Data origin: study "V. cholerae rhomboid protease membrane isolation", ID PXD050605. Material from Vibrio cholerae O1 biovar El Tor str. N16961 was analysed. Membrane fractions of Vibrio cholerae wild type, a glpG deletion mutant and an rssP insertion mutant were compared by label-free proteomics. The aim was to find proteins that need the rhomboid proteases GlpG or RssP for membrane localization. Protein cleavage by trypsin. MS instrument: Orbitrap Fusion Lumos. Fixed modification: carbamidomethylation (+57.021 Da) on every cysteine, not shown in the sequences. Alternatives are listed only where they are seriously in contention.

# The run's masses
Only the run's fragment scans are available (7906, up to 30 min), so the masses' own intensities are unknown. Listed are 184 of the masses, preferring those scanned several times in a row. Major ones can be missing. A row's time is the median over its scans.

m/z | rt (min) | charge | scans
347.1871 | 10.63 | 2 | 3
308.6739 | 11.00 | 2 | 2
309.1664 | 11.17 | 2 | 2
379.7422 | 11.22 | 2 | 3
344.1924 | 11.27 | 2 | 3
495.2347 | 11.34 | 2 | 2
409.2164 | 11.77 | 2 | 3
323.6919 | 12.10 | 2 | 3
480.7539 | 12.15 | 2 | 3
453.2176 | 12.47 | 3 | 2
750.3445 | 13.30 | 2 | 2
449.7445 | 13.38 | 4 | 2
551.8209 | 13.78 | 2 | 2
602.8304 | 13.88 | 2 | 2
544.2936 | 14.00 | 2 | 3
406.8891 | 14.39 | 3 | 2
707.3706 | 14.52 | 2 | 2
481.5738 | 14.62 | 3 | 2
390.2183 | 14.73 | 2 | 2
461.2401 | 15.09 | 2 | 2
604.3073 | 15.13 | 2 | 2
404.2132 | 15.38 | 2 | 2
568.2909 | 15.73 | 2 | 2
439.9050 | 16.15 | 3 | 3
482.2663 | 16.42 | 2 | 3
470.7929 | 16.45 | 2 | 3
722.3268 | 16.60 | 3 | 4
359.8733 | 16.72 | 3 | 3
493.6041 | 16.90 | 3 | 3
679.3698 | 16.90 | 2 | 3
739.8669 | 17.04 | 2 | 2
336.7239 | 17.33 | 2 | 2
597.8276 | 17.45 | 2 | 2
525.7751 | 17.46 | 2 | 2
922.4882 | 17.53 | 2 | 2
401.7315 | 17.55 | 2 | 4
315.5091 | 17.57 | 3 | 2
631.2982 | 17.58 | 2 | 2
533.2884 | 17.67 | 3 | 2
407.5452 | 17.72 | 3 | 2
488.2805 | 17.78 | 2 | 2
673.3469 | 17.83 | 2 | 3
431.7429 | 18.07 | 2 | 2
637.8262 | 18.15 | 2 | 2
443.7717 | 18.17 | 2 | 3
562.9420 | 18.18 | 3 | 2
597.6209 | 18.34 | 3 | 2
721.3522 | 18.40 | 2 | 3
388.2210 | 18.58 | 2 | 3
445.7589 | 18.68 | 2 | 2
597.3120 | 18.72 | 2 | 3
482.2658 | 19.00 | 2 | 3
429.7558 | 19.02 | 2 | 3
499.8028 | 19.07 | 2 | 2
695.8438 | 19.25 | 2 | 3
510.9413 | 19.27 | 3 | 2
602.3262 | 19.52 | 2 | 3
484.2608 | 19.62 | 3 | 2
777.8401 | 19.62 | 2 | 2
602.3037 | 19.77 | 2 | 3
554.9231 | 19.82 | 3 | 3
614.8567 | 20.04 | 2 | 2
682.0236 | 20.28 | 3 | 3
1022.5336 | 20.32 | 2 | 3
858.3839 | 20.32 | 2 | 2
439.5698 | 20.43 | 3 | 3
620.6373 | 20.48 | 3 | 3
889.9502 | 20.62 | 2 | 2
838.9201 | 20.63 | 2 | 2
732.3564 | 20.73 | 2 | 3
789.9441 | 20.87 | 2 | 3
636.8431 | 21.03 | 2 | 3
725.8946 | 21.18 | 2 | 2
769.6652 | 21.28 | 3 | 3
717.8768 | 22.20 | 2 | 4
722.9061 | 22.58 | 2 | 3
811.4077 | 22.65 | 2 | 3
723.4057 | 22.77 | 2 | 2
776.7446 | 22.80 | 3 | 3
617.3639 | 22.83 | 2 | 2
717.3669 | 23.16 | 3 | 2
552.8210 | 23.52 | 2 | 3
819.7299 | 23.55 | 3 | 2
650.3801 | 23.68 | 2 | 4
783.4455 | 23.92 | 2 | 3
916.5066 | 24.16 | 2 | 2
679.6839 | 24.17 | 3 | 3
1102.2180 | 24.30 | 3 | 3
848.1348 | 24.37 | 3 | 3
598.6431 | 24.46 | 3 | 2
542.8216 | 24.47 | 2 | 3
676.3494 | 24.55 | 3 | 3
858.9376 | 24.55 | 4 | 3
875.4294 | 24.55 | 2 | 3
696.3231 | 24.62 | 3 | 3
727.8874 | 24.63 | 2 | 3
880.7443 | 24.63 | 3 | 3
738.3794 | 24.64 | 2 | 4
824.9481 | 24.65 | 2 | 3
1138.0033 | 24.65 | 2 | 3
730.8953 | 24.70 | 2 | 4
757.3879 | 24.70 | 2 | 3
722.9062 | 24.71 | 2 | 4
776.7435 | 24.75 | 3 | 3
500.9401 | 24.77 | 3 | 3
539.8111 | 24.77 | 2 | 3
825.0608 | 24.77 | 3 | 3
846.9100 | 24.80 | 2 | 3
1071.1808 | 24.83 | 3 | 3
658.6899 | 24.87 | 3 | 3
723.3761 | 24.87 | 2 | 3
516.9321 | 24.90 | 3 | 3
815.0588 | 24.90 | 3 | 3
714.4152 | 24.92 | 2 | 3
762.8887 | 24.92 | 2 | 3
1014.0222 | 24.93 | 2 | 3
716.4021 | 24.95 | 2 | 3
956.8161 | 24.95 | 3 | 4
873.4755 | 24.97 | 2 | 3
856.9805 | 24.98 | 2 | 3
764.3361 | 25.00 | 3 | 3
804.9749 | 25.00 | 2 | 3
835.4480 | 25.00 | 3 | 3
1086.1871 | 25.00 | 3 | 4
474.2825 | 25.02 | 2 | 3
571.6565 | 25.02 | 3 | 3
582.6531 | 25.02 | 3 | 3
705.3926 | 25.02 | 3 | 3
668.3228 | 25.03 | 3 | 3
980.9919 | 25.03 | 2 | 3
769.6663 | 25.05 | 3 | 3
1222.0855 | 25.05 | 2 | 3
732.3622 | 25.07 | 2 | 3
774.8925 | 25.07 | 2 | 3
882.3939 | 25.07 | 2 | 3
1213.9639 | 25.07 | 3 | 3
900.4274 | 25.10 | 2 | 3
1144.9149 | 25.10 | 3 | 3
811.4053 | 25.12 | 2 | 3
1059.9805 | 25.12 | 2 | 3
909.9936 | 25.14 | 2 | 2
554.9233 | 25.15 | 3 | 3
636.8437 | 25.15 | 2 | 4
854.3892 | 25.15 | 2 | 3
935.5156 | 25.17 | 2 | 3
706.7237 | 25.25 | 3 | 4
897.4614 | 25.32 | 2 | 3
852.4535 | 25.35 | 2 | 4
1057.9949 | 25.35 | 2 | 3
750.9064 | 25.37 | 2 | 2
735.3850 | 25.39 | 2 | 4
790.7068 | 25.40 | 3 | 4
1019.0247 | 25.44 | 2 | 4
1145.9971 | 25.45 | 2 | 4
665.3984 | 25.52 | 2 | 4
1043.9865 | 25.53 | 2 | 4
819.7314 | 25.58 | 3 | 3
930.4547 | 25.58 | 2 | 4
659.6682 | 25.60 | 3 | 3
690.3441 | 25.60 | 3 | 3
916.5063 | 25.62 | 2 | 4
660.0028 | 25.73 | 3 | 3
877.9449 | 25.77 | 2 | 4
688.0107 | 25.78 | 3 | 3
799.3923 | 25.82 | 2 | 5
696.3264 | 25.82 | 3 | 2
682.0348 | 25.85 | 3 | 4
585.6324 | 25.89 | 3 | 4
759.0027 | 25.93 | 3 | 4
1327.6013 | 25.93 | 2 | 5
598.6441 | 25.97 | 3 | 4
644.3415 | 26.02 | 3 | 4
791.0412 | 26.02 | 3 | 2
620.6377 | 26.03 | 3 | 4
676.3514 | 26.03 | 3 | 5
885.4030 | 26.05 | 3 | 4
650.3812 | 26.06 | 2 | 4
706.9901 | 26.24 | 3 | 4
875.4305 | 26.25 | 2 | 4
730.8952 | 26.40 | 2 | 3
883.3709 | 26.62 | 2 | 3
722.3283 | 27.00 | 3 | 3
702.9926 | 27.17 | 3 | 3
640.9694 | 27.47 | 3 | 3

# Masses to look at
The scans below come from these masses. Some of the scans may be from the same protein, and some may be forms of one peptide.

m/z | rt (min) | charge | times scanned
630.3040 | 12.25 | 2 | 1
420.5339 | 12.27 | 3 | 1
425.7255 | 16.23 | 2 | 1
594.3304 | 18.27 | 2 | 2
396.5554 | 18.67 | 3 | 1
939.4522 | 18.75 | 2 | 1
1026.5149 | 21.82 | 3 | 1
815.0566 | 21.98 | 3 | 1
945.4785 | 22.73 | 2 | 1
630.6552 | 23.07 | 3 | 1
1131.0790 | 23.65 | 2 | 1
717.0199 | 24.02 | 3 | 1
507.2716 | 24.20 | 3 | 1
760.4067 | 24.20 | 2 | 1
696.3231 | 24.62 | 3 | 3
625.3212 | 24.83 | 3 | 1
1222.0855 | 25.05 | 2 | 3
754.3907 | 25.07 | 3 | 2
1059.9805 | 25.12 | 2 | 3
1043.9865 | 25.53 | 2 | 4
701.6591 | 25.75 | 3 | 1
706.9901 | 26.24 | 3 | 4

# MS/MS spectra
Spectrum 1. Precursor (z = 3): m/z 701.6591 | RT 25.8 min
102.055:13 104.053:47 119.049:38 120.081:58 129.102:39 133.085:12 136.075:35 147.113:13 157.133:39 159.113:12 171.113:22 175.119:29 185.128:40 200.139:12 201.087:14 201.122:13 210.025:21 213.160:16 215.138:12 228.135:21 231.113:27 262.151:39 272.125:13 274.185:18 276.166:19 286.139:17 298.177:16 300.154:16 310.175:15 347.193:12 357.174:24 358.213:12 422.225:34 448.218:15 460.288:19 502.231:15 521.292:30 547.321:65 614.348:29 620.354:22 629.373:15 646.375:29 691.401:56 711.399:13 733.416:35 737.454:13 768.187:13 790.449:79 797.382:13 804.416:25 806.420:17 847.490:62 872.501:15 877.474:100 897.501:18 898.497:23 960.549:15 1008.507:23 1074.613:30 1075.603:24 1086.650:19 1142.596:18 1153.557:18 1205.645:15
Candidate: IAAEMVDSMM(+15.99)MSGSVSAITR [35%]; or IAAEMVDSM(+15.99)MMSGSVSAITR [30%]; or IAAEM(+15.99)VDSMMMSGSVSAITR [20%]
Annotation for the leading candidate: y_1 175.12; y_2 276.17; y_4 460.29; y_5 547.32; y_7 733.42; y_8 790.45; y_9 877.47; y_10 1008.51; b_2 185.13; y_7-H2O^2+ 358.21; a_2 157.13; internal AAE 272.13; immonium E 102.06; immonium M 104.05

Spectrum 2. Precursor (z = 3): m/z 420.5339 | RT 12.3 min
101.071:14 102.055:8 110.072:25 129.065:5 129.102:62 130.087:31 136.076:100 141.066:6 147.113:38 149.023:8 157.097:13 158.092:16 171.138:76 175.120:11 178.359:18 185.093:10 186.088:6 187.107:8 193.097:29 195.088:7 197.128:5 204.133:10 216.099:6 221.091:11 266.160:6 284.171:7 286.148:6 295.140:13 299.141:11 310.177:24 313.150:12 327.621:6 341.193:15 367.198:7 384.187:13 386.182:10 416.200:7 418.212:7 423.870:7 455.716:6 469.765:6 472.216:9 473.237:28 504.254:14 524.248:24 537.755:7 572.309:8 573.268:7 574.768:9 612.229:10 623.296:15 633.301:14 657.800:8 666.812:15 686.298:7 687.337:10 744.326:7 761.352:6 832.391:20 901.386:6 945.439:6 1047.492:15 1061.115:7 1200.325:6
Candidate: NAGSDKDVYYK [99%]
Annotation: y_1 147.11; y_2 310.18; y_3 473.24; y_4 572.31; y_5 687.34; y_9^2+ 537.76; b_2 186.09; b_6 573.27; y_1-H2O 129.10; y_1-NH3 130.09; a_2 158.09; internal AGS 216.10; immonium Y 136.08

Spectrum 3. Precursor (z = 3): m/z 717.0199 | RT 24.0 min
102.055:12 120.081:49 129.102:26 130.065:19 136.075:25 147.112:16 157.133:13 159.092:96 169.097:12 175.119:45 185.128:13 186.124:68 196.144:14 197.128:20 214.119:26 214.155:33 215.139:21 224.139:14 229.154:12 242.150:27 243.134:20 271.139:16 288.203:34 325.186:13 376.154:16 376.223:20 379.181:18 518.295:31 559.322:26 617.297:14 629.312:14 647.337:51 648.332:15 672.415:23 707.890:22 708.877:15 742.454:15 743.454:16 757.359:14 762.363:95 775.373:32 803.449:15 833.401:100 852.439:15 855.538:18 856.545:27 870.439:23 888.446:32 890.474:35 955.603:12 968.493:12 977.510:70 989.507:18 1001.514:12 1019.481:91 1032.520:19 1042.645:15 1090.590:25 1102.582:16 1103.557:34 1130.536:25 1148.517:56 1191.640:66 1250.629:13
Candidate: LM(+15.99)DLQTGLIEWADETEIR [99%]
Annotation: y_1 175.12; y_2 288.20; y_4 518.30; y_5 647.34; y_6 762.36; y_7 833.40; y_8 1019.48; y_9 1148.52; b_3 376.15; b_5 617.30; b_7 775.37; b_8 888.45; b_2-CH4SO 197.13; b_7-H2O 757.36; b_8-H2O 870.44; internal LQ-CO 214.16; internal IE-CO 215.14; internal LQ 242.15; internal IE 243.13; immonium E 102.06; immonium W 159.09

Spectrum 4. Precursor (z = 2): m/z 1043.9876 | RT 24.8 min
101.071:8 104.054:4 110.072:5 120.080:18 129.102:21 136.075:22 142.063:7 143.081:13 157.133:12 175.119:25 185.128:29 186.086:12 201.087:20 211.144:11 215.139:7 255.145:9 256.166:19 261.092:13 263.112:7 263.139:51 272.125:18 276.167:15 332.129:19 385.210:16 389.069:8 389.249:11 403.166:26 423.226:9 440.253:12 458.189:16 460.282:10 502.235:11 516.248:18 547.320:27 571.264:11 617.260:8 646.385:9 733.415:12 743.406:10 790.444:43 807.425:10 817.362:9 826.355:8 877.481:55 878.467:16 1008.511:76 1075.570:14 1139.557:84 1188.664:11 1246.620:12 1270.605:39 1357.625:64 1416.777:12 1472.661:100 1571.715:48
Candidate: IAAEMVDSMMMSGSVSAITR [99%]
Annotation: y_1 175.12; y_2 276.17; y_3 389.25; y_4 460.28; y_5 547.32; y_6 646.39; y_7 733.42; y_8 790.44; y_9 877.48; y_10 1008.51; y_11 1139.56; y_12 1270.61; y_13 1357.63; y_14 1472.66; y_15 1571.72; b_2 185.13; b_3 256.17; b_4 385.21; b_5 516.25; b_8 817.36; a_2 157.13; internal AA 143.08; internal AE 201.09; internal IT 215.14; internal EM 261.09; internal AAE 272.13; internal AEM 332.13; internal AAEM 403.17; immonium M 104.05

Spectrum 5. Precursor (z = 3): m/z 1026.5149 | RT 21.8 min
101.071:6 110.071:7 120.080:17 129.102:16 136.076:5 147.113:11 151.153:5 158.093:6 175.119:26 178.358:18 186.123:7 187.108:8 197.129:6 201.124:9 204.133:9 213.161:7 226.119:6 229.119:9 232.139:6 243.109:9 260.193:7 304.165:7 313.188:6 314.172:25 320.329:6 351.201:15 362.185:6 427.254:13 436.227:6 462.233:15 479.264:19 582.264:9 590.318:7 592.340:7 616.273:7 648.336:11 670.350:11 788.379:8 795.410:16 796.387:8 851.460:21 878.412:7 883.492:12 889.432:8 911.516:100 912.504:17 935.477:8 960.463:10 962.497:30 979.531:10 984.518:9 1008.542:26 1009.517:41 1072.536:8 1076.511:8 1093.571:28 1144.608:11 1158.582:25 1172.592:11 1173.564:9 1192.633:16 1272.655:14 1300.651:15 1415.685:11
Candidate: VEAVRDQLNFQNNDELVNQSTAIQFGK [99%]
Annotation: y_1 147.11; y_2 204.13; y_3 351.20; y_4 479.26; y_5 592.34; y_8 851.46; y_9 979.53; y_10 1093.57; y_11 1192.63; y_16^2+ 889.43; b_2 229.12; b_6 670.35; b_10 1172.59; b_11 1300.65; y_1-H2O 129.10; y_2-H2O 186.12; y_2-NH3 187.11; y_4-NH3 462.23; y_9-NH3 962.50; b_15-NH3^2+ 878.41; a_2 201.12; a_10 1144.61; internal AIQ 313.19; immonium Q 101.07; immonium F 120.08

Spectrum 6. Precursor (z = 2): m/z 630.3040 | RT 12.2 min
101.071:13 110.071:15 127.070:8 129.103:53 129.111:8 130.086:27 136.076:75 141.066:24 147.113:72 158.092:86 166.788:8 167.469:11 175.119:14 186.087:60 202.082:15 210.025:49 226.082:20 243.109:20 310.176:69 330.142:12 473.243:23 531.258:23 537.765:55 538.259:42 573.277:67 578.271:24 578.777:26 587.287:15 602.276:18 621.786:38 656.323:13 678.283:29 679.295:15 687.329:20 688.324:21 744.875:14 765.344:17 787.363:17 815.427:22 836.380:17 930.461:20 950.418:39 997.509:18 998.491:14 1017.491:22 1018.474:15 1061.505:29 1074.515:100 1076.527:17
Same neutral mass as scan 2, in a different charge state and at about the same time. Recurring here: scan 2's b_2, y_1, y_2, y_3, y_5 and y_9^2+.
Candidate: NAGSDKDVYYK [90%]
Annotation: y_1 147.11; y_2 310.18; y_3 473.24; y_5 687.33; y_6 815.43; y_7 930.46; y_8 1017.49; y_9 1074.52; y_9^2+ 537.77; y_10^2+ 573.28; b_2 186.09; b_3 243.11; b_4 330.14; b_8 787.36; b_9 950.42; y_1-H2O 129.10; y_1-NH3 130.09; b_3-NH3 226.08; a_2 158.09; precursor-NH3^2+ 621.79; immonium Y 136.08

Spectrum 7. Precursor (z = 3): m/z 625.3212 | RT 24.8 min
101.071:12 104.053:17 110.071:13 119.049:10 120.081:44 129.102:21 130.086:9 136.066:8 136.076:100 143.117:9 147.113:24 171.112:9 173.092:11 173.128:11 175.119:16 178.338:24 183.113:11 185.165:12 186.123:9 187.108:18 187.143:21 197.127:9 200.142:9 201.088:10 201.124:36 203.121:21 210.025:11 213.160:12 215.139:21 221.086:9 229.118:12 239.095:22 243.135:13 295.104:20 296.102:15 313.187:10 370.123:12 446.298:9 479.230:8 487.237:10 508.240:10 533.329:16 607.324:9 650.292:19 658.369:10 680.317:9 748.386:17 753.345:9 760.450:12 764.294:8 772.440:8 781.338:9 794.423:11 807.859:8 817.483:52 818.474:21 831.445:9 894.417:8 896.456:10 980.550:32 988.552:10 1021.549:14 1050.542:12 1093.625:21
Candidate: MVGAQYMLYGNLSSIVK [99%]
Annotation: y_1 147.11; y_4 446.30; y_5 533.33; y_7 760.45; y_8 817.48; y_9 980.55; y_10 1093.63; b_5 487.24; b_6 650.29; b_7 781.34; b_8 894.42; y_1-H2O 129.10; y_1-NH3 130.09; y_4-NH3^2+ 215.14; a_2 203.12; a_7 753.35; immonium Q 101.07; immonium M 104.05; immonium Y 136.08

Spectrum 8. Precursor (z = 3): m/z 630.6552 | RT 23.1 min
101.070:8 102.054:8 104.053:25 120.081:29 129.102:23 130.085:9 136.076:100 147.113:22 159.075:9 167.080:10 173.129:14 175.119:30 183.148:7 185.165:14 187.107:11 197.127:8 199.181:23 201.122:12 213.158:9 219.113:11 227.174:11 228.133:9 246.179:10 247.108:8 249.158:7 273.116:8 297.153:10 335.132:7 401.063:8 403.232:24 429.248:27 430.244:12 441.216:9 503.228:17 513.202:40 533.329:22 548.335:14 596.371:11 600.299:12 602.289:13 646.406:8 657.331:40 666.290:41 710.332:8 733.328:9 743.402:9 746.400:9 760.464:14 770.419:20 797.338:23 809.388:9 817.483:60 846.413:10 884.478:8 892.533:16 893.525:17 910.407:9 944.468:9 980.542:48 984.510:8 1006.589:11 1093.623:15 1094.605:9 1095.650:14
Relative to scan 7, the neutral mass is about 16.00 Da heavier. Shared peaks include scan 7's y_1, y_5, y_7, y_8, y_9 and y_10. Shifted by that mass: that scan's b_5 to 503.23, b_6 to 666.29, b_7 to 797.34, b_8 to 910.41.
Candidate: M(+15.99)VGAQYMLYGNLSSIVK [99%]
Annotation: y_1 147.11; y_2 246.18; y_5 533.33; y_6 646.41; y_7 760.46; y_8 817.48; y_9 980.54; y_10 1093.62; b_2 247.11; b_5 503.23; b_6 666.29; b_7 797.34; b_8 910.41; y_1-H2O 129.10; y_1-NH3 130.09; b_6-CH4SO 602.29; b_8-CH4SO 846.41; a_2 219.11; internal LS-CO 173.13; internal IV-CO 185.17; internal LS 201.12; internal IV 213.16; internal NL 228.13; immonium Q 101.07; immonium M 104.05; immonium Y 136.08

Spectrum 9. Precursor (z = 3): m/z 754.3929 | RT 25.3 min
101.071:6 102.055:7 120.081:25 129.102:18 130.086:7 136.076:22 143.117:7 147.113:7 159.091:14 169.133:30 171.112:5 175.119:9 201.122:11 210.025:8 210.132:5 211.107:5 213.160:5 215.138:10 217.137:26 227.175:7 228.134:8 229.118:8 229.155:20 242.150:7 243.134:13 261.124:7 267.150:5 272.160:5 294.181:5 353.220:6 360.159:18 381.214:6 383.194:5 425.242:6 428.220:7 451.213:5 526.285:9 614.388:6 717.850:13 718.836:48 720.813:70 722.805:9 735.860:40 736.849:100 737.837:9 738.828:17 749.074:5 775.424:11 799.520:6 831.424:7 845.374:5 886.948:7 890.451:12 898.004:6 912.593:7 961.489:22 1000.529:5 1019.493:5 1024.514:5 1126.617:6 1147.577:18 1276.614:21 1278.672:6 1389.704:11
Candidate: LMDLQTGLIEWADETEIRK [90%]
Annotation: y_1 147.11; y_6 775.42; y_7 890.45; y_8 961.49; y_9 1147.58; y_10 1276.61; y_11 1389.70; b_3 360.16; y_1-H2O 129.10; y_1-NH3 130.09; a_2 217.14; immonium Q 101.07; immonium E 102.06; immonium W 159.09

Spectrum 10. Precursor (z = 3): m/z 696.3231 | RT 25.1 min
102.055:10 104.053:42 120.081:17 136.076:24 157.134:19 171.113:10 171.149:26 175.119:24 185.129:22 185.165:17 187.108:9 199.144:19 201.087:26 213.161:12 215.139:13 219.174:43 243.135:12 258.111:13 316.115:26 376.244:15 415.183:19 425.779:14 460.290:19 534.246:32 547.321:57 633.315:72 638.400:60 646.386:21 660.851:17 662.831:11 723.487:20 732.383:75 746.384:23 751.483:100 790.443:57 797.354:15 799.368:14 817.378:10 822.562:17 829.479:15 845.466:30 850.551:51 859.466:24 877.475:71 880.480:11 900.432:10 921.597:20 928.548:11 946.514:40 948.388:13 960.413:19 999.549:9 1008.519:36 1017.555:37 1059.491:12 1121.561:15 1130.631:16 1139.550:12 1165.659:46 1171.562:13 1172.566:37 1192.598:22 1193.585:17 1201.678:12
The same neutral mass as scan 4, in a different charge state and at about the same time. The peaks in common include scan 4's y_1, y_4, y_5, y_6, y_8, y_9, y_10 and y_11.
Candidate: IAAEMVDSMMMSGSVSAITR [99%]
Annotation: y_1 175.12; y_4 460.29; y_5 547.32; y_6 646.39; y_8 790.44; y_9 877.48; y_10 1008.52; y_11 1139.55; b_2 185.13; b_8 817.38; y_9-H2O 859.47; b_8-H2O 799.37; a_2 157.13; immonium E 102.06; immonium M 104.05
Looks chimeric with: ASRPLLIVAEDVEGEALATLVVNNMR (4+), giving y_4 534.25; y_5 633.32; b_6 638.40; y_6 732.38; b_7 751.48; y_7 845.47; b_8 850.55; y_8 946.51; y_9 1017.56; y_10 1130.63; b_11 1165.66; y_11 1201.68

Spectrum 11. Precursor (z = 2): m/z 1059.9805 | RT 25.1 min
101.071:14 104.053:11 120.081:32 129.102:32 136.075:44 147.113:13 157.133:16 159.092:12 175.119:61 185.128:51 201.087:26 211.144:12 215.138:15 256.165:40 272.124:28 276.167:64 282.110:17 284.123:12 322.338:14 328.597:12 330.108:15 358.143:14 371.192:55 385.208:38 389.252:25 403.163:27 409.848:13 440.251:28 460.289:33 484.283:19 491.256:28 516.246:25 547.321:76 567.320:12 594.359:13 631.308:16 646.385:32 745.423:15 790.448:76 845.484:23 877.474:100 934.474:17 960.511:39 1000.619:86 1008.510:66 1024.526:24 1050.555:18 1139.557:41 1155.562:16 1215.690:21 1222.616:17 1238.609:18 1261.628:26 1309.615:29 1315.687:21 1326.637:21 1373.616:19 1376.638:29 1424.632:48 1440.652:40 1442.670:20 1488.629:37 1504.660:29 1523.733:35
Relative to scan 4, the neutral mass is about 31.99 Da heavier. The peaks in common include that scan's y_3, y_4, y_5, y_6, y_8, y_9, y_10 and y_11.
Candidate: IAAEM(+15.99)VDSM(+15.99)MMSGSVSAITR [85%]; or IAAEM(+15.99)VDSMM(+15.99)MSGSVSAITR [10%]
Annotation for the leading candidate: y_1 175.12; y_2 276.17; y_3 389.25; y_4 460.29; y_5 547.32; y_6 646.39; y_8 790.45; y_9 877.47; y_10 1008.51; y_11 1139.56; y_13 1373.62; y_14 1488.63; b_2 185.13; b_3 256.17; b_4 385.21; b_6 631.31; y_13-CH4SO 1309.62; a_2 157.13; internal AE 201.09; internal IT 215.14; internal AAE 272.12; immonium M 104.05

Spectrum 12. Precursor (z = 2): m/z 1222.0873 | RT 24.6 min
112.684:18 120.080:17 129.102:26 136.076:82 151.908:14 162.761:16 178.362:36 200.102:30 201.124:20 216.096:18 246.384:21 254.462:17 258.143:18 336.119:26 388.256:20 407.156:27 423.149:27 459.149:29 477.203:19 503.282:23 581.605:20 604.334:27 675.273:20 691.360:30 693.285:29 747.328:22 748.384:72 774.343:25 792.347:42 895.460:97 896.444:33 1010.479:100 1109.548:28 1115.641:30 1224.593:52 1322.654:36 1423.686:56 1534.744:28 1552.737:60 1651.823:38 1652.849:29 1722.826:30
Candidate: VSYGDAQAVETVNVDFGSTDLQK [99%]
Annotation: y_3 388.26; y_4 503.28; y_5 604.33; y_6 691.36; y_7 748.38; y_8 895.46; y_9 1010.48; y_10 1109.55; y_12 1322.65; y_13 1423.69; y_14 1552.74; y_15 1651.82; y_16 1722.83; b_8 792.35; y_1-H2O 129.10; y_2-NH3 258.14; y_14-H2O 1534.74; b_8-H2O 774.34; internal AQ 200.10; internal TV 201.12; internal YGD 336.12; internal YGDA 407.16; internal SYGD 423.15; immonium F 120.08; immonium Y 136.08

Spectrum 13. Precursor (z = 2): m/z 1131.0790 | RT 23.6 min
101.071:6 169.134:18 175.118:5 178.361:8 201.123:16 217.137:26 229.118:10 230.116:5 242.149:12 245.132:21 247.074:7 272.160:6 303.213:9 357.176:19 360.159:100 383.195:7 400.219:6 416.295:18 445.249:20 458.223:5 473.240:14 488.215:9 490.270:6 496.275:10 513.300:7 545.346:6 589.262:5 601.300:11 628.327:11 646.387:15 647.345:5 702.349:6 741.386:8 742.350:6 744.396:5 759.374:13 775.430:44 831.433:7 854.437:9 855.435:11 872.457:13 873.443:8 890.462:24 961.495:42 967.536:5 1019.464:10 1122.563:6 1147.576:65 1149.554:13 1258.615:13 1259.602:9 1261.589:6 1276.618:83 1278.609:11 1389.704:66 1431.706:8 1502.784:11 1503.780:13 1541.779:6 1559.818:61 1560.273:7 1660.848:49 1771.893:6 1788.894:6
Same neutral mass as scan 9, in a different charge state, but 2 min earlier. The peaks in common include that scan's b_3, y_6, y_7, y_8, y_9, y_10 and y_11.
Candidate: LMDLQTGLIEWADETEIRK [99%]
Annotation: y_2 303.21; y_3 416.30; y_4 545.35; y_5 646.39; y_6 775.43; y_7 890.46; y_8 961.50; y_9 1147.58; y_10 1276.62; y_11 1389.70; y_12 1502.78; y_13 1559.82; y_14 1660.85; y_15 1788.89; b_2 245.13; b_3 360.16; b_4 473.24; b_5 601.30; b_6 702.35; b_7 759.37; b_8 872.46; y_7-NH3 873.44; y_10-H2O 1258.62; y_10-NH3 1259.60; y_13-H2O 1541.78; y_15-NH3 1771.89; b_7-NH3 742.35; b_8-H2O 854.44; b_8-NH3 855.44; b_9-H2O 967.54; a_2 217.14; a_4 445.25; precursor-NH3^2+ 1122.56; internal DL-CO 201.12; internal DL 229.12; internal QT 230.12; internal LQ 242.15; internal MD 247.07; internal TGL 272.16; internal DLQ 357.18; internal LQTG 400.22; internal DLQT 458.22; internal MDLQ 488.22; immonium Q 101.07; y_12 13C 1503.78

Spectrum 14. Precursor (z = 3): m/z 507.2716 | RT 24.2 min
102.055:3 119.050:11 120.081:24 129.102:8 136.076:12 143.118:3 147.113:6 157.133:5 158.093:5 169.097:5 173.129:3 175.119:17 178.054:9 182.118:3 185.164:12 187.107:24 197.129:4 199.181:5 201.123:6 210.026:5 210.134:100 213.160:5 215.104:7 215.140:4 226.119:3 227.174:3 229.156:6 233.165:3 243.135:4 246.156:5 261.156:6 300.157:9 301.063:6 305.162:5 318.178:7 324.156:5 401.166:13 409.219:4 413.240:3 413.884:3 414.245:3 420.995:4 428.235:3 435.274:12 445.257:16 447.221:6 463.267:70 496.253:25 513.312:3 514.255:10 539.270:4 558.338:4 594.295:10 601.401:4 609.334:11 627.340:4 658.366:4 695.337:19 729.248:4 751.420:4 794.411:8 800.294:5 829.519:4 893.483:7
Candidate: DVADLIVVTFEGNK [50%]; or DVADIIVVTFEGNK [50%]
Annotation for the leading candidate: y_1 147.11; y_2 261.16; y_3 318.18; y_4 447.22; y_5 594.30; y_6 695.34; y_7 794.41; y_8 893.48; b_2 215.10; b_4 401.17; b_5 514.26; b_6 627.34; y_1-H2O 129.10; b_6-H2O 609.33; a_2 187.11; internal ADL 300.16; internal ADLI 413.24; immonium E 102.06; immonium F 120.08

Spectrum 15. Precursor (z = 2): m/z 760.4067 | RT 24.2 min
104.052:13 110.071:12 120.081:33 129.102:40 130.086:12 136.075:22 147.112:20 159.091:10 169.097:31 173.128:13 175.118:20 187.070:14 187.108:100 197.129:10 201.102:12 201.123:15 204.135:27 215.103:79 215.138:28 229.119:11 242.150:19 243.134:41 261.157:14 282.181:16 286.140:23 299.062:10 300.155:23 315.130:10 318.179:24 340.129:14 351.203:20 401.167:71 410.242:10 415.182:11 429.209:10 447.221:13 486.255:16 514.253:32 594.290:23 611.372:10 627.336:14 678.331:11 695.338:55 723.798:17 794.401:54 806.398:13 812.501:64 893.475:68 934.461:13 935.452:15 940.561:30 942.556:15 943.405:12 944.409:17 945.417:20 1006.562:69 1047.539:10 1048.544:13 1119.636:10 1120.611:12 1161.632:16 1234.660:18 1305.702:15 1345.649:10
Candidate: DVADLIVVTFEGNK [50%]; or DVADIIVVTFEGNK [50%]
Annotation for the leading candidate: y_1 147.11; y_2 261.16; y_3 318.18; y_4 447.22; y_5 594.29; y_6 695.34; y_7 794.40; y_8 893.48; y_9 1006.56; y_10 1119.64; y_11 1234.66; y_12 1305.70; b_2 215.10; b_3 286.14; b_4 401.17; b_5 514.25; b_6 627.34; y_1-H2O 129.10; y_1-NH3 130.09; y_4-H2O 429.21; a_2 187.11; a_5 486.26; internal VT-CO 173.13; internal AD 187.07; internal VT 201.12; internal DL 229.12; internal ADL 300.16; immonium F 120.08

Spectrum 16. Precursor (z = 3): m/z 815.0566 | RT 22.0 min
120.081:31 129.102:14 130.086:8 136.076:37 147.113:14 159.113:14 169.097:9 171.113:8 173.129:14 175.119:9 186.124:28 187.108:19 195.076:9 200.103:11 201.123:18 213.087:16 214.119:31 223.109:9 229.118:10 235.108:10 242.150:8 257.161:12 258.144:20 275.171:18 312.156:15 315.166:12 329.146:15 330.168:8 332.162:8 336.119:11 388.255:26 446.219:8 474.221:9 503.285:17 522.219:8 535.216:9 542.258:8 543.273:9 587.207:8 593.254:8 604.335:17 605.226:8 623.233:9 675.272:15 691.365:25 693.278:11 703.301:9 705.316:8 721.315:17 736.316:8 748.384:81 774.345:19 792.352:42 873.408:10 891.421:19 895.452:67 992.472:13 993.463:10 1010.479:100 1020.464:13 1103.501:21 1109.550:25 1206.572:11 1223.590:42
Same neutral mass as scan 12, in a different charge state, but 3 min earlier. The peaks in common include that scan's y_3, y_4, y_5, y_6, y_7, y_8, y_9 and y_10.
Candidate: VSYGDAQAVETVNVDFGSTDLQK [99%]
Annotation: y_1 147.11; y_2 275.17; y_3 388.26; y_4 503.29; y_5 604.34; y_6 691.37; y_7 748.38; y_8 895.45; y_9 1010.48; y_10 1109.55; y_11 1223.59; b_2 187.11; b_5 522.22; b_6 593.25; b_7 721.32; b_8 792.35; b_9 891.42; b_10 1020.46; y_1-H2O 129.10; y_1-NH3 130.09; y_2-H2O 257.16; y_2-NH3 258.14; y_9-H2O 992.47; y_11-NH3 1206.57; b_2-H2O 169.10; b_3-H2O 332.16; b_7-H2O 703.30; b_8-H2O 774.35; b_9-H2O 873.41; b_11-H2O 1103.50; a_2 159.11; internal AV 171.11; internal TV-CO 173.13; internal VN-CO 186.12; internal AQ 200.10; internal TV 201.12; internal VN 214.12; internal VE 229.12; internal LQ 242.15; internal VET-H2O 312.16; internal TVN 315.17; internal NVD 329.15; internal VET 330.17; internal YGD 336.12; immonium F 120.08; immonium Y 136.08

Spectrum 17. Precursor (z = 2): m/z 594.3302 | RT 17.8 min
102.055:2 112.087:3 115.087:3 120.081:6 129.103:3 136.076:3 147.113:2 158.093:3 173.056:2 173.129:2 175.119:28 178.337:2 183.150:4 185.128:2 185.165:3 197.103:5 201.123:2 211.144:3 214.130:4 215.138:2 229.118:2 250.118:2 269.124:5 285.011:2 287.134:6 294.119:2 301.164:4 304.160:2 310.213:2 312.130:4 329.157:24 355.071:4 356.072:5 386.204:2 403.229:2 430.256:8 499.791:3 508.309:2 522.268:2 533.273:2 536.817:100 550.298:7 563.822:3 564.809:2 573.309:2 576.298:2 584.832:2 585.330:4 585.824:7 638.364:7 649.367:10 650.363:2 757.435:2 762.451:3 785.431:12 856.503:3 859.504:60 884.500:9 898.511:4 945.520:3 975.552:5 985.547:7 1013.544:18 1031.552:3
Candidate: DGRPIVFVER [99%]
Annotation: y_1 175.12; y_2 304.16; y_3 403.23; y_4 550.30; y_5 649.37; y_6 762.45; y_7 859.50; y_7^2+ 430.26; y_8^2+ 508.31; y_9^2+ 536.82; b_2 173.06; b_3 329.16; b_6 638.36; b_7 785.43; b_8 884.50; b_9 1013.54; y_1-NH3 158.09; y_2-NH3 287.13; y_3-NH3 386.20; y_4-NH3 533.27; y_8-NH3^2+ 499.79; b_3-NH3 312.13; b_5-NH3 522.27; a_3 301.16; a_7 757.44; a_8 856.50; a_9 985.55; precursor-H2O^2+ 585.33; internal PI-CO 183.15; internal VE-CO 201.12; internal PI 211.14; internal GR 214.13; internal VE 229.12; internal PIV 310.21; immonium E 102.06; immonium R-NH3 112.09; immonium F 120.08

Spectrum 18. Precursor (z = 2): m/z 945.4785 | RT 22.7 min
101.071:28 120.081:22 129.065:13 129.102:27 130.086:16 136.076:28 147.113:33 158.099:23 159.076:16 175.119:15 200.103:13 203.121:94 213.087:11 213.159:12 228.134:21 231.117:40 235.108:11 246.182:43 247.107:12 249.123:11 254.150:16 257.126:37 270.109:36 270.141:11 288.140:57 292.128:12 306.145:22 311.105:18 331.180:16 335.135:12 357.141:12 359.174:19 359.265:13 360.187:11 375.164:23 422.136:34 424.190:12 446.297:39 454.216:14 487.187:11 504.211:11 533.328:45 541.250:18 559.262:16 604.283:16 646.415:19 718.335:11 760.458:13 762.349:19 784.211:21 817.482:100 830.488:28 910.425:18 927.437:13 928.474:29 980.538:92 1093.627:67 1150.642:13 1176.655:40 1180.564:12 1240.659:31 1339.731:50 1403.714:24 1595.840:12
The same neutral mass as scan 8, in a different charge state and at about the same time. A modification may sit on another residue here, which would move the fragments between the two sites. Shared peaks include scan 8's y_1, y_2, y_5, y_6, y_7, y_8, y_9 and y_10.
Candidate: MVGAQYM(+15.99)LYGNLSSIVK [99%]
Annotation: y_1 147.11; y_2 246.18; y_3 359.27; y_4 446.30; y_5 533.33; y_6 646.42; y_7 760.46; y_8 817.48; y_9 980.54; y_10 1093.63; y_11 1240.66; y_12 1403.71; b_2 231.12; b_3 288.14; b_4 359.17; b_8 910.43; y_1-H2O 129.10; y_1-NH3 130.09; y_12-CH4SO 1339.73; y_15-CH4SO 1595.84; a_2 203.12; a_4 331.18; internal GA 129.07; internal AQ 200.10; internal IV 213.16; internal NL 228.13; internal GAQ 257.13; internal QY 292.13; internal YM(+15.99) 311.11; internal YGN 335.14; internal YM(+15.99)L 424.19; immonium Q 101.07; immonium Y 136.08

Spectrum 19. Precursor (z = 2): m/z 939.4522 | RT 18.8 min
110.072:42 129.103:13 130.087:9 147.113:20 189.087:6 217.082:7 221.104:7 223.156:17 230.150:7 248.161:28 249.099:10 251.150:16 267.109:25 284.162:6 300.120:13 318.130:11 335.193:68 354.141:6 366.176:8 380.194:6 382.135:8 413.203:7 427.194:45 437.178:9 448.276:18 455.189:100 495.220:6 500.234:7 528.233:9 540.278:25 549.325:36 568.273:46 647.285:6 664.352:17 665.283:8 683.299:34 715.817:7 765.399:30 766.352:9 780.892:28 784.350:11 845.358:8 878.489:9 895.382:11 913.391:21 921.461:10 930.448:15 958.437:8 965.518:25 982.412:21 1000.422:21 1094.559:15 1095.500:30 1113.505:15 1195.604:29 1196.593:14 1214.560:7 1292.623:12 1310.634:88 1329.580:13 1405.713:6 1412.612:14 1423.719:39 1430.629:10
Candidate: TSEHIDTESITDTISTK [99%]
Annotation: y_1 147.11; y_2 248.16; y_3 335.19; y_4 448.28; y_5 549.33; y_6 664.35; y_7 765.40; y_8 878.49; y_9 965.52; y_10 1094.56; y_11 1195.60; y_12 1310.63; y_13 1423.72; y_14^2+ 780.89; b_2 189.09; b_3 318.13; b_4 455.19; b_5 568.27; b_6 683.30; b_7 784.35; b_8 913.39; b_9 1000.42; b_10 1113.51; b_11 1214.56; b_12 1329.58; b_13 1430.63; b_13^2+ 715.82; y_1-H2O 129.10; y_1-NH3 130.09; y_2-H2O 230.15; y_12-H2O 1292.62; y_13-H2O 1405.71; b_3-H2O 300.12; b_4-H2O 437.18; b_8-H2O 895.38; b_9-H2O 982.41; b_10-H2O 1095.50; b_13-H2O 1412.61; a_4 427.19; a_5 540.28; precursor-H2O^2+ 930.45; internal SE 217.08; internal HI-CO 223.16; internal EH-H2O 249.10; internal HI 251.15; internal EH 267.11; internal SEH 354.14; internal HID 366.18; internal EHI 380.19; internal EHID 495.22; immonium H 110.07

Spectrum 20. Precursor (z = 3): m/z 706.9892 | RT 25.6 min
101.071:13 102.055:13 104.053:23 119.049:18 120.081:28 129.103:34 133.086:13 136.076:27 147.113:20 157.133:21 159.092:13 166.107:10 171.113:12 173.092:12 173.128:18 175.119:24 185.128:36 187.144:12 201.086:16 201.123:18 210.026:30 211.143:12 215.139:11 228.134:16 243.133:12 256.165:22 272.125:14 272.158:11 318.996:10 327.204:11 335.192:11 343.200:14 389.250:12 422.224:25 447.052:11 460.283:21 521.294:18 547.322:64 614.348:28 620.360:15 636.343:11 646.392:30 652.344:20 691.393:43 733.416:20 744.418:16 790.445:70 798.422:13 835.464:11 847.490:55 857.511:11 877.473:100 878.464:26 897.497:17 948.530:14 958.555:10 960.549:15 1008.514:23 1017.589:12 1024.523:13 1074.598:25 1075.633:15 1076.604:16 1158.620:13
Candidate: IAAEMVDSM(+15.99)M(+15.99)MSGSVSAITR [30%]; or IAAEM(+15.99)VDSMM(+15.99)MSGSVSAITR [30%]; or IAAEM(+15.99)VDSM(+15.99)MMSGSVSAITR [20%]; or IAAEMVDSM(+15.99)MM(+15.99)SGSVSAITR [5%]
Annotation for the leading candidate: y_1 175.12; y_3 389.25; y_4 460.28; y_5 547.32; y_6 646.39; y_7 733.42; y_8 790.45; y_9 877.47; y_10 1008.51; b_2 185.13; b_3 256.17; a_2 157.13; internal AAE 272.13; internal SAI 272.16; immonium E 102.06; immonium M 104.05
Looks chimeric with: KKDELPSVM(+15.99)GGLGVAVVSTSK (3+), giving y_1 147.11; y_3 335.19; y_4 422.22; y_5 521.29; b_5 614.35; y_6 620.36; y_7 691.39; y_9 847.49; b_8 897.50; y_11 1017.59

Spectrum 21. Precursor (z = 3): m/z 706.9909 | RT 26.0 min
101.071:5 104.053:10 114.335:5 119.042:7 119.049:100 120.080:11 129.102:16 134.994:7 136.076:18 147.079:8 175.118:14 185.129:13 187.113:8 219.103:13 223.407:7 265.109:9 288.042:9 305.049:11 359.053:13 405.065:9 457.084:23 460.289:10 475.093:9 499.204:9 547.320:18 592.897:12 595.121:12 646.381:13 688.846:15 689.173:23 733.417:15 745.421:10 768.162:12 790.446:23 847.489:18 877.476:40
Candidate: IAAEMVDSM(+15.99)MM(+15.99)SGSVSAITR [15%]; or IAAEM(+15.99)VDSMMM(+15.99)SGSVSAITR [15%]; or IAAEMVDSM(+15.99)M(+15.99)MSGSVSAITR [15%]; or IAAEM(+15.99)VDSM(+15.99)MMSGSVSAITR [15%]
Annotation for the leading candidate: y_1 175.12; y_4 460.29; y_5 547.32; y_6 646.38; y_7 733.42; y_8 790.45; y_9 877.48; b_2 185.13; immonium M 104.05

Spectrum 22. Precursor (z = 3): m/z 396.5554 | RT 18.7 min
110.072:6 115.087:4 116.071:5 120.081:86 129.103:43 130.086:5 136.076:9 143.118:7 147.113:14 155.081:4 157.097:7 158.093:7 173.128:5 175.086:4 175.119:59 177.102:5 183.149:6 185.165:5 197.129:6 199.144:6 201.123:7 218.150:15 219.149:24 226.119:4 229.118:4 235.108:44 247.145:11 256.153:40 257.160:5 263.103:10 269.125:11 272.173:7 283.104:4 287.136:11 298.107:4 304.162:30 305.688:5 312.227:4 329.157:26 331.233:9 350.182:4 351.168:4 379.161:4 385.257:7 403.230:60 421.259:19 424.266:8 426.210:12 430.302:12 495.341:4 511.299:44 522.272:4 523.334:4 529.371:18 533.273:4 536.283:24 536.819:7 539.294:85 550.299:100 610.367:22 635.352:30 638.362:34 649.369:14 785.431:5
The same neutral mass as scan 17, in a different charge state. Recurring here: scan 17's b_6, b_7, y_1, y_2, y_3, y_4, y_5 and y_9^2+.
Candidate: DGRPIVFVER [99%]
Annotation: y_1 175.12; y_2 304.16; y_3 403.23; y_4 550.30; y_5 649.37; y_9^2+ 536.82; b_3 329.16; b_4 426.21; b_5 539.29; b_6 638.36; b_7 785.43; y_1-NH3 158.09; y_2-NH3 287.14; y_4-NH3 533.27; b_5-NH3 522.27; a_5 511.30; a_6 610.37; internal VE-CO 201.12; internal VF-CO 219.15; internal VE 229.12; internal VF 247.15; internal GRPI 424.27; immonium F 120.08

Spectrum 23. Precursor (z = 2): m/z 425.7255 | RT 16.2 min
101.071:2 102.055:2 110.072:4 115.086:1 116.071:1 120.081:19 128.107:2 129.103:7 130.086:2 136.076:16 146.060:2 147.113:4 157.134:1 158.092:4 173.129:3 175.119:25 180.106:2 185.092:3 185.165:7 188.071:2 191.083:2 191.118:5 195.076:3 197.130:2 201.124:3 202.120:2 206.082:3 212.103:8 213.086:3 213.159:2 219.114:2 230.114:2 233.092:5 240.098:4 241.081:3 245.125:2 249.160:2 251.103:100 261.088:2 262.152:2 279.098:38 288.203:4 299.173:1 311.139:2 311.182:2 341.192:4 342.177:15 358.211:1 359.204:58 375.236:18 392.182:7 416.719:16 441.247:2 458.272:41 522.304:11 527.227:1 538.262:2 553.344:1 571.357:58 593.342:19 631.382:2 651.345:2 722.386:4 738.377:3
Candidate: AGEAYLAR [85%]
Annotation: y_1 175.12; y_4 522.30; y_5 593.34; y_6 722.39; y_1-NH3 158.09; b_3-H2O 240.10; b_4-H2O 311.14; a_2 101.07; a_3 230.11; precursor-H2O^2+ 416.72; immonium E 102.06; immonium Y 136.08
Looks chimeric with: DYLVPSR (2+), giving y_2 262.15; b_2 279.10; y_3 359.20; b_3 392.18; y_4 458.27; y_5 571.36

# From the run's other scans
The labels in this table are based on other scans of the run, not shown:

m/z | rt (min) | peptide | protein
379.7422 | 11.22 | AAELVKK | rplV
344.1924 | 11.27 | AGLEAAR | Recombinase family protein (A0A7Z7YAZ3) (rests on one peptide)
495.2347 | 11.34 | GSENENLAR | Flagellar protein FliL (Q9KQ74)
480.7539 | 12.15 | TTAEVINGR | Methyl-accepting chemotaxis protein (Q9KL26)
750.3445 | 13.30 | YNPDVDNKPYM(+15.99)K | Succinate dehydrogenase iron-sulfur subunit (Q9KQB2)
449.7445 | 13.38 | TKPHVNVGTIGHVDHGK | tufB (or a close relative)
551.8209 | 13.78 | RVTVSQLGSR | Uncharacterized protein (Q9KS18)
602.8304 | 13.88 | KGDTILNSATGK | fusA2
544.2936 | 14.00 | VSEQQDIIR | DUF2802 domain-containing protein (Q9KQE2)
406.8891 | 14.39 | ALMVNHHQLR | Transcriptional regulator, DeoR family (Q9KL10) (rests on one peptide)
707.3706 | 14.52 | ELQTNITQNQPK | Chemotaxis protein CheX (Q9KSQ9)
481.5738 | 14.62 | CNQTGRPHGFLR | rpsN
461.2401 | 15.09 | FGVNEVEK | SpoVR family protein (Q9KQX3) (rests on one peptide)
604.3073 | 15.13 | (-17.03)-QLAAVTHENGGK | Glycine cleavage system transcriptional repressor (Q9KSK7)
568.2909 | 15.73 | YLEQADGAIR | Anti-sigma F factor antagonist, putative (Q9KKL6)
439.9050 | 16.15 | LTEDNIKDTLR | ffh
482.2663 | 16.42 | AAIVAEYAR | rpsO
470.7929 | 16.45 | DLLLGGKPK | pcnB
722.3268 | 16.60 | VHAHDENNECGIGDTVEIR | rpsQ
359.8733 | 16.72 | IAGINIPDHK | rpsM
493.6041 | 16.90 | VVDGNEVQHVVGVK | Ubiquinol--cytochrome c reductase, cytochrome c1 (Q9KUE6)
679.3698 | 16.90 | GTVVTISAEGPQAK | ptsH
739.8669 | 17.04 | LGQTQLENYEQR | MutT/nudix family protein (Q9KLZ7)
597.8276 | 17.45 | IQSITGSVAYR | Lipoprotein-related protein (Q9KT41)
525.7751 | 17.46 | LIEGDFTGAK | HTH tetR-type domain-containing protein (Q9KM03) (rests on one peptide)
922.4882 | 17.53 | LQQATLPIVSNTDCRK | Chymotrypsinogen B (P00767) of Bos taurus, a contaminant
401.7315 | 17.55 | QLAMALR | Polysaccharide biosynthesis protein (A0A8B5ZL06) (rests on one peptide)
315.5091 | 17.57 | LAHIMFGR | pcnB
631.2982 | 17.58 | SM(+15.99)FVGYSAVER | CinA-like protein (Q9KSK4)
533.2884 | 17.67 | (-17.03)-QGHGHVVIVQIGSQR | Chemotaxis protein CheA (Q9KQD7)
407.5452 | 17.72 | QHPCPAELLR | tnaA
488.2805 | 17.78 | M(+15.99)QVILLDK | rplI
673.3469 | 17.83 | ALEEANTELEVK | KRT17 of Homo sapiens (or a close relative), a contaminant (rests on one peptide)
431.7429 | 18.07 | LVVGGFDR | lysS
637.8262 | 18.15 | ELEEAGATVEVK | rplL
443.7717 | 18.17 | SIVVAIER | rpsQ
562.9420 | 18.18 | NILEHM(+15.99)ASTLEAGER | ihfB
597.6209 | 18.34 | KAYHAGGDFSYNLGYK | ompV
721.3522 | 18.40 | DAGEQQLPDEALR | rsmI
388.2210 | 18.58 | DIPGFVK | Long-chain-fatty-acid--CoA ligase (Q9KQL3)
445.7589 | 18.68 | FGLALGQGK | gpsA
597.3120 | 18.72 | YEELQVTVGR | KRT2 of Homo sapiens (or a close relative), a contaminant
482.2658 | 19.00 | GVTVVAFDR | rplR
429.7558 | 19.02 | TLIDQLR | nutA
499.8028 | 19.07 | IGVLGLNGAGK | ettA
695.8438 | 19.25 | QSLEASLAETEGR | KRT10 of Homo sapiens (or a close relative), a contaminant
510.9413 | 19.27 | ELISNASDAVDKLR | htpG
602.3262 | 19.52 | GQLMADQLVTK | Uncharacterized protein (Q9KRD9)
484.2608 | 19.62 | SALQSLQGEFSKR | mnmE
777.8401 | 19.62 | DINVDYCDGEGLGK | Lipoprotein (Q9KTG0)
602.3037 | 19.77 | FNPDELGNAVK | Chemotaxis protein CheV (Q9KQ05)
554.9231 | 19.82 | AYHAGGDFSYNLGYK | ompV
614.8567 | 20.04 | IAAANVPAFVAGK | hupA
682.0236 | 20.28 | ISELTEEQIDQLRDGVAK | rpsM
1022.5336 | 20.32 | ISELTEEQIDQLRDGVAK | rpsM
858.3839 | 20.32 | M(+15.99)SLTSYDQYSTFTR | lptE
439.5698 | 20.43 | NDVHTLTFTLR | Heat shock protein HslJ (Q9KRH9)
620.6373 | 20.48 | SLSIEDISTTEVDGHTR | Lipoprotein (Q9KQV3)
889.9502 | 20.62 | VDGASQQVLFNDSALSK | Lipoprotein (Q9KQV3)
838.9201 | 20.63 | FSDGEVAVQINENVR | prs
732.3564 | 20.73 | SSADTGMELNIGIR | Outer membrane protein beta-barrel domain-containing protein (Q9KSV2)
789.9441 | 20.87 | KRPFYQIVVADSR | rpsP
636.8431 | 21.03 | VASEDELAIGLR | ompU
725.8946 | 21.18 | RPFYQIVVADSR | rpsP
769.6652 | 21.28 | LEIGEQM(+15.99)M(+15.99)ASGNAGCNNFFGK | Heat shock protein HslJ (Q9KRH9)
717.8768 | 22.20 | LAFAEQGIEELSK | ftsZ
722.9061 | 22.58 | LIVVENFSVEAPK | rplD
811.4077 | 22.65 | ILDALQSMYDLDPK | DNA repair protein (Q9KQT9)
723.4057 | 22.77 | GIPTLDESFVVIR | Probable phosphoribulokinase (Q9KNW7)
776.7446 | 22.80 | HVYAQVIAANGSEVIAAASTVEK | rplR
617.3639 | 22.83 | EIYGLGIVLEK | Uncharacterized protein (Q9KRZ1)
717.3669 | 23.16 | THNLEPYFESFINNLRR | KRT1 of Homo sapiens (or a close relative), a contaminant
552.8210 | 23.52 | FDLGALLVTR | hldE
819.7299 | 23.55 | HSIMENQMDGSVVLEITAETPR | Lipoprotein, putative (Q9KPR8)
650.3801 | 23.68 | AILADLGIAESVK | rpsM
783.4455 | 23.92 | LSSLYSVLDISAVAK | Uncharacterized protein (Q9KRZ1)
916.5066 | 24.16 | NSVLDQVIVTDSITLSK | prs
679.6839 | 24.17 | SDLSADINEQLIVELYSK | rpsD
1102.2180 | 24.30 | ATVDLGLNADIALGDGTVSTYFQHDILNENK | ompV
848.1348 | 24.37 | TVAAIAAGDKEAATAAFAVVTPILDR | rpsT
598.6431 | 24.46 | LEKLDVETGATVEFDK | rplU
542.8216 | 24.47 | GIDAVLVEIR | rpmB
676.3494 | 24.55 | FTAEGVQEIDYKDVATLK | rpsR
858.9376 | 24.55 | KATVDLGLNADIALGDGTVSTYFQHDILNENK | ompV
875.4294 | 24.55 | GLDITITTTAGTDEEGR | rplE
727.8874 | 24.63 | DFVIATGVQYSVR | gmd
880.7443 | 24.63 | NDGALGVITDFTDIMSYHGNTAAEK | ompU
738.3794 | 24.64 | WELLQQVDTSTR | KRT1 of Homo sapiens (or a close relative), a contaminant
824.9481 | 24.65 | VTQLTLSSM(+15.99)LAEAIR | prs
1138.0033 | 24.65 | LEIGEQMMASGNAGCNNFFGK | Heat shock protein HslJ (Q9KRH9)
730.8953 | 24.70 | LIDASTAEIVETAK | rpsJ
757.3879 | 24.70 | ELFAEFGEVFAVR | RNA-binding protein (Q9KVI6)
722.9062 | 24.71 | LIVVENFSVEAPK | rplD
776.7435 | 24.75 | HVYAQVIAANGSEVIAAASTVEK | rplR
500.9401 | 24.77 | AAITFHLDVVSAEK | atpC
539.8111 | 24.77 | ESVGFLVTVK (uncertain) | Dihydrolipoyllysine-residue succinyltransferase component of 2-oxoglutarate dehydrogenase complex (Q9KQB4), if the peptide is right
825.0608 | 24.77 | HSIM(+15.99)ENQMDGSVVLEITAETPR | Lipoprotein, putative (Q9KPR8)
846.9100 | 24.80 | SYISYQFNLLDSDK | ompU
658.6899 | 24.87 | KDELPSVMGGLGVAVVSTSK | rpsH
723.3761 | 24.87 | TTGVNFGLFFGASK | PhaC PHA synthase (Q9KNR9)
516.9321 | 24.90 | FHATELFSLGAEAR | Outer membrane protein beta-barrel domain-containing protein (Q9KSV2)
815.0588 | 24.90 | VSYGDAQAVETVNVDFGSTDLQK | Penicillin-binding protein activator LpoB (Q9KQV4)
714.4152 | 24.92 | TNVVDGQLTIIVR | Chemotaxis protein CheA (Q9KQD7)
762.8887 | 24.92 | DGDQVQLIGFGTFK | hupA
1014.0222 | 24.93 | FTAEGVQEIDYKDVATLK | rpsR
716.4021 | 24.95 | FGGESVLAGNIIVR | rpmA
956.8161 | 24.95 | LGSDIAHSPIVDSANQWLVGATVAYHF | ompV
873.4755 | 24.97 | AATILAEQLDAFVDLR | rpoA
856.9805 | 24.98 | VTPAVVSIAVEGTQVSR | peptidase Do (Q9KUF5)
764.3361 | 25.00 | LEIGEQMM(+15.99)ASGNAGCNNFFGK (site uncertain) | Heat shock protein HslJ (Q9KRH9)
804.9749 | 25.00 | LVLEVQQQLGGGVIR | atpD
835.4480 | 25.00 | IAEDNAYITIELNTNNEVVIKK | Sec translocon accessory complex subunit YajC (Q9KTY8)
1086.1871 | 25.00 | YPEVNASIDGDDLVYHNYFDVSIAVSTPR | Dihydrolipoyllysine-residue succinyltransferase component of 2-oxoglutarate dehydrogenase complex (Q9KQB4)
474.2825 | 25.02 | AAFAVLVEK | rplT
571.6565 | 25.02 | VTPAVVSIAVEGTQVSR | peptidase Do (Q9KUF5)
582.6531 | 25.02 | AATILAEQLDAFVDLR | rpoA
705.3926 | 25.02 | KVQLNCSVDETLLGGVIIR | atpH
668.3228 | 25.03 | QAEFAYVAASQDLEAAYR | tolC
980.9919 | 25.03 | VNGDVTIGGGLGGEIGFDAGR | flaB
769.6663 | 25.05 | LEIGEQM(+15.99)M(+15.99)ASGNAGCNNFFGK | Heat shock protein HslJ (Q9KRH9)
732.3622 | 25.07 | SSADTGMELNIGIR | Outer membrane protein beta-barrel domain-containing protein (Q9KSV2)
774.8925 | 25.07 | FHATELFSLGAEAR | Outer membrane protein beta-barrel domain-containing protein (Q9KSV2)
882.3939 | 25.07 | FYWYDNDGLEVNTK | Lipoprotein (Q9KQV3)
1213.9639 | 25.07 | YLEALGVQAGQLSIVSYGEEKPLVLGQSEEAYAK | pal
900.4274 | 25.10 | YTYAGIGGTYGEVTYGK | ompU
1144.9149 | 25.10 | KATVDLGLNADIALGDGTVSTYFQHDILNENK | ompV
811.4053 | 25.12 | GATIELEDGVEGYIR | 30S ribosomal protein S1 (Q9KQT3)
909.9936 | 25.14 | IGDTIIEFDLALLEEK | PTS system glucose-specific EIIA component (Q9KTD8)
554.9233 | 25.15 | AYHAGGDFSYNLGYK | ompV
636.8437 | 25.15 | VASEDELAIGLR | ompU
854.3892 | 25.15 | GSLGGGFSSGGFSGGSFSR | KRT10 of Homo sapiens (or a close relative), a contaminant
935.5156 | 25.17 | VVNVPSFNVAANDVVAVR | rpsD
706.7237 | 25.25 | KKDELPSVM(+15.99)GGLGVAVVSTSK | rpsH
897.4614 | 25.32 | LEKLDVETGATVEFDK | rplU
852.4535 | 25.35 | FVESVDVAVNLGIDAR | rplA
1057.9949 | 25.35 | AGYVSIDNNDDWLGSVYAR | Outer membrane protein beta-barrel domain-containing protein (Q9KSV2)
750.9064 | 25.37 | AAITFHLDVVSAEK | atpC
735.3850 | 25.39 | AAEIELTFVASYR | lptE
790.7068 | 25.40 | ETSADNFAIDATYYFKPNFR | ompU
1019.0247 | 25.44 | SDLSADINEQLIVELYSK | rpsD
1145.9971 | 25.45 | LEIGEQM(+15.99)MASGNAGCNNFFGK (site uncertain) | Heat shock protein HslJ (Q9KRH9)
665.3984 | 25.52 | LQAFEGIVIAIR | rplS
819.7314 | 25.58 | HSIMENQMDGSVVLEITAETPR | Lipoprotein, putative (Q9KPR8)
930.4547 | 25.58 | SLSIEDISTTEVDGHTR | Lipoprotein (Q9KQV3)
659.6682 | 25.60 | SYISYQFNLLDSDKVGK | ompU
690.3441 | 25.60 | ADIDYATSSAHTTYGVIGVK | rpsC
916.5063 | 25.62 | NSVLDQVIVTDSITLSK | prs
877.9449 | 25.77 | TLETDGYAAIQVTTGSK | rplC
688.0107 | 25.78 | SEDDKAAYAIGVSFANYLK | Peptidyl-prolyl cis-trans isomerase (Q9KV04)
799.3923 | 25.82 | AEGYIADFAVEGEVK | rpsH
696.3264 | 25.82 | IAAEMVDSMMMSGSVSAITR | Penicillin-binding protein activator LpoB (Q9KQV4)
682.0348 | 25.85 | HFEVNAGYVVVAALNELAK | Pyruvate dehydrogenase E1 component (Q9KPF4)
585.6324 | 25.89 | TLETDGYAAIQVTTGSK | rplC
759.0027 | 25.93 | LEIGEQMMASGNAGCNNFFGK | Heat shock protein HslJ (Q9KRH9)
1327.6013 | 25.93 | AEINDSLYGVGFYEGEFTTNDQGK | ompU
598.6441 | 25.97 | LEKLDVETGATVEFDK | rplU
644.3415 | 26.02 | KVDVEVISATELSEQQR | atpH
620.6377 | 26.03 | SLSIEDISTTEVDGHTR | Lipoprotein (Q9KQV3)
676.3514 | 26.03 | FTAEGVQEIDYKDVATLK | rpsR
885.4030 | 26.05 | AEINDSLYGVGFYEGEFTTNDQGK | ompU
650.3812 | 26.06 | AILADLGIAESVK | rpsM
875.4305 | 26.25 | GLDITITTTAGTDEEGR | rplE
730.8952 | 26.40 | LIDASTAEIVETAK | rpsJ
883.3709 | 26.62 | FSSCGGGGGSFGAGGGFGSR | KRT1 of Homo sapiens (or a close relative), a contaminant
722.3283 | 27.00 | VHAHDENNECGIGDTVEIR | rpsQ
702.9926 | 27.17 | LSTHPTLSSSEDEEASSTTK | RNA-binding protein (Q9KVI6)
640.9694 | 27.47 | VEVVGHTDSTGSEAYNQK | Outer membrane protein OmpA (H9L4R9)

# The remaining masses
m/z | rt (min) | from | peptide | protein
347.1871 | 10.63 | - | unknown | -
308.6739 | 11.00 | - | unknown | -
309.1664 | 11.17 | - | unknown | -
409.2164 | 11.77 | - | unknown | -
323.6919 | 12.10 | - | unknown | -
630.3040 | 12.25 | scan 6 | NAGSDKDVYYK | Penicillin-binding protein activator LpoB (Q9KQV4)
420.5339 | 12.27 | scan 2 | NAGSDKDVYYK | Penicillin-binding protein activator LpoB (Q9KQV4)
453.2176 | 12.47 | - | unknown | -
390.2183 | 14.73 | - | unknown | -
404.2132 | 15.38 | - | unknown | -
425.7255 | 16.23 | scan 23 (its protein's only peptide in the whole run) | AGEAYLAR | TraM recognition domain-containing protein (A0A5Q6PKM4) (rests on one peptide)
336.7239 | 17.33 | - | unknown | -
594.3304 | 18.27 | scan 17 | DGRPIVFVER | Penicillin-binding protein activator LpoB (Q9KQV4)
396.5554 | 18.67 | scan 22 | DGRPIVFVER | Penicillin-binding protein activator LpoB (Q9KQV4)
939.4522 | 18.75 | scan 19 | TSEHIDTESITDTISTK | Penicillin-binding protein activator LpoB (Q9KQV4)
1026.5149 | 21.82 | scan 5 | VEAVRDQLNFQNNDELVNQSTAIQFGK | Penicillin-binding protein activator LpoB (Q9KQV4)
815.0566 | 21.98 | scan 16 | VSYGDAQAVETVNVDFGSTDLQK | Penicillin-binding protein activator LpoB (Q9KQV4)
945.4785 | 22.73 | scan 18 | MVGAQYM(+15.99)LYGNLSSIVK | Penicillin-binding protein activator LpoB (Q9KQV4)
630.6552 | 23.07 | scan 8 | M(+15.99)VGAQYMLYGNLSSIVK | Penicillin-binding protein activator LpoB (Q9KQV4)
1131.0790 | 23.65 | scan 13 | LMDLQTGLIEWADETEIRK | Penicillin-binding protein activator LpoB (Q9KQV4)
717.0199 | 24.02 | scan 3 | LM(+15.99)DLQTGLIEWADETEIR | Penicillin-binding protein activator LpoB (Q9KQV4)
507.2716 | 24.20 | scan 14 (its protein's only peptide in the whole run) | DVADLIVVTFEGNK (I or L uncertain) | Hemolysin-related protein (Q9KTH2) (rests on one peptide)
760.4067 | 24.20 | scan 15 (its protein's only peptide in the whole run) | DVADLIVVTFEGNK (I or L uncertain) | Hemolysin-related protein (Q9KTH2) (rests on one peptide)
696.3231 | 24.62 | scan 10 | IAAEMVDSMMMSGSVSAITR | Penicillin-binding protein activator LpoB (Q9KQV4)
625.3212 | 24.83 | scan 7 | MVGAQYMLYGNLSSIVK | Penicillin-binding protein activator LpoB (Q9KQV4)
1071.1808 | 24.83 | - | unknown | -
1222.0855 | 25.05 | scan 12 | VSYGDAQAVETVNVDFGSTDLQK | Penicillin-binding protein activator LpoB (Q9KQV4)
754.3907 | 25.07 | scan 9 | LMDLQTGLIEWADETEIRK | Penicillin-binding protein activator LpoB (Q9KQV4)
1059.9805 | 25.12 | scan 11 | IAAEM(+15.99)VDSM(+15.99)MMSGSVSAITR (site uncertain) | Penicillin-binding protein activator LpoB (Q9KQV4)
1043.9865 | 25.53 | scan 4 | IAAEMVDSMMMSGSVSAITR | Penicillin-binding protein activator LpoB (Q9KQV4)
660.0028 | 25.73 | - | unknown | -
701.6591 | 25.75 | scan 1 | IAAEMVDSMM(+15.99)MSGSVSAITR (site uncertain) | Penicillin-binding protein activator LpoB (Q9KQV4)
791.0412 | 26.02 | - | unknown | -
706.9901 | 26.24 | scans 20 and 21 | IAAEMVDSM(+15.99)M(+15.99)MSGSVSAITR (site uncertain) | Penicillin-binding protein activator LpoB (Q9KQV4)

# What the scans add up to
- Scans 1, 2, 3, 4, 5, 6, 7, 8, 9, 10, 11, 12, 13, 16, 17, 18, 19, 20 and 22: 9 peptides of Penicillin-binding protein activator LpoB (VC_1894, Q9KQV4). These scans cover residues 22-74, 79-95, 110-164 and 169-187 of its 196 residues. Scan 21 may belong here too.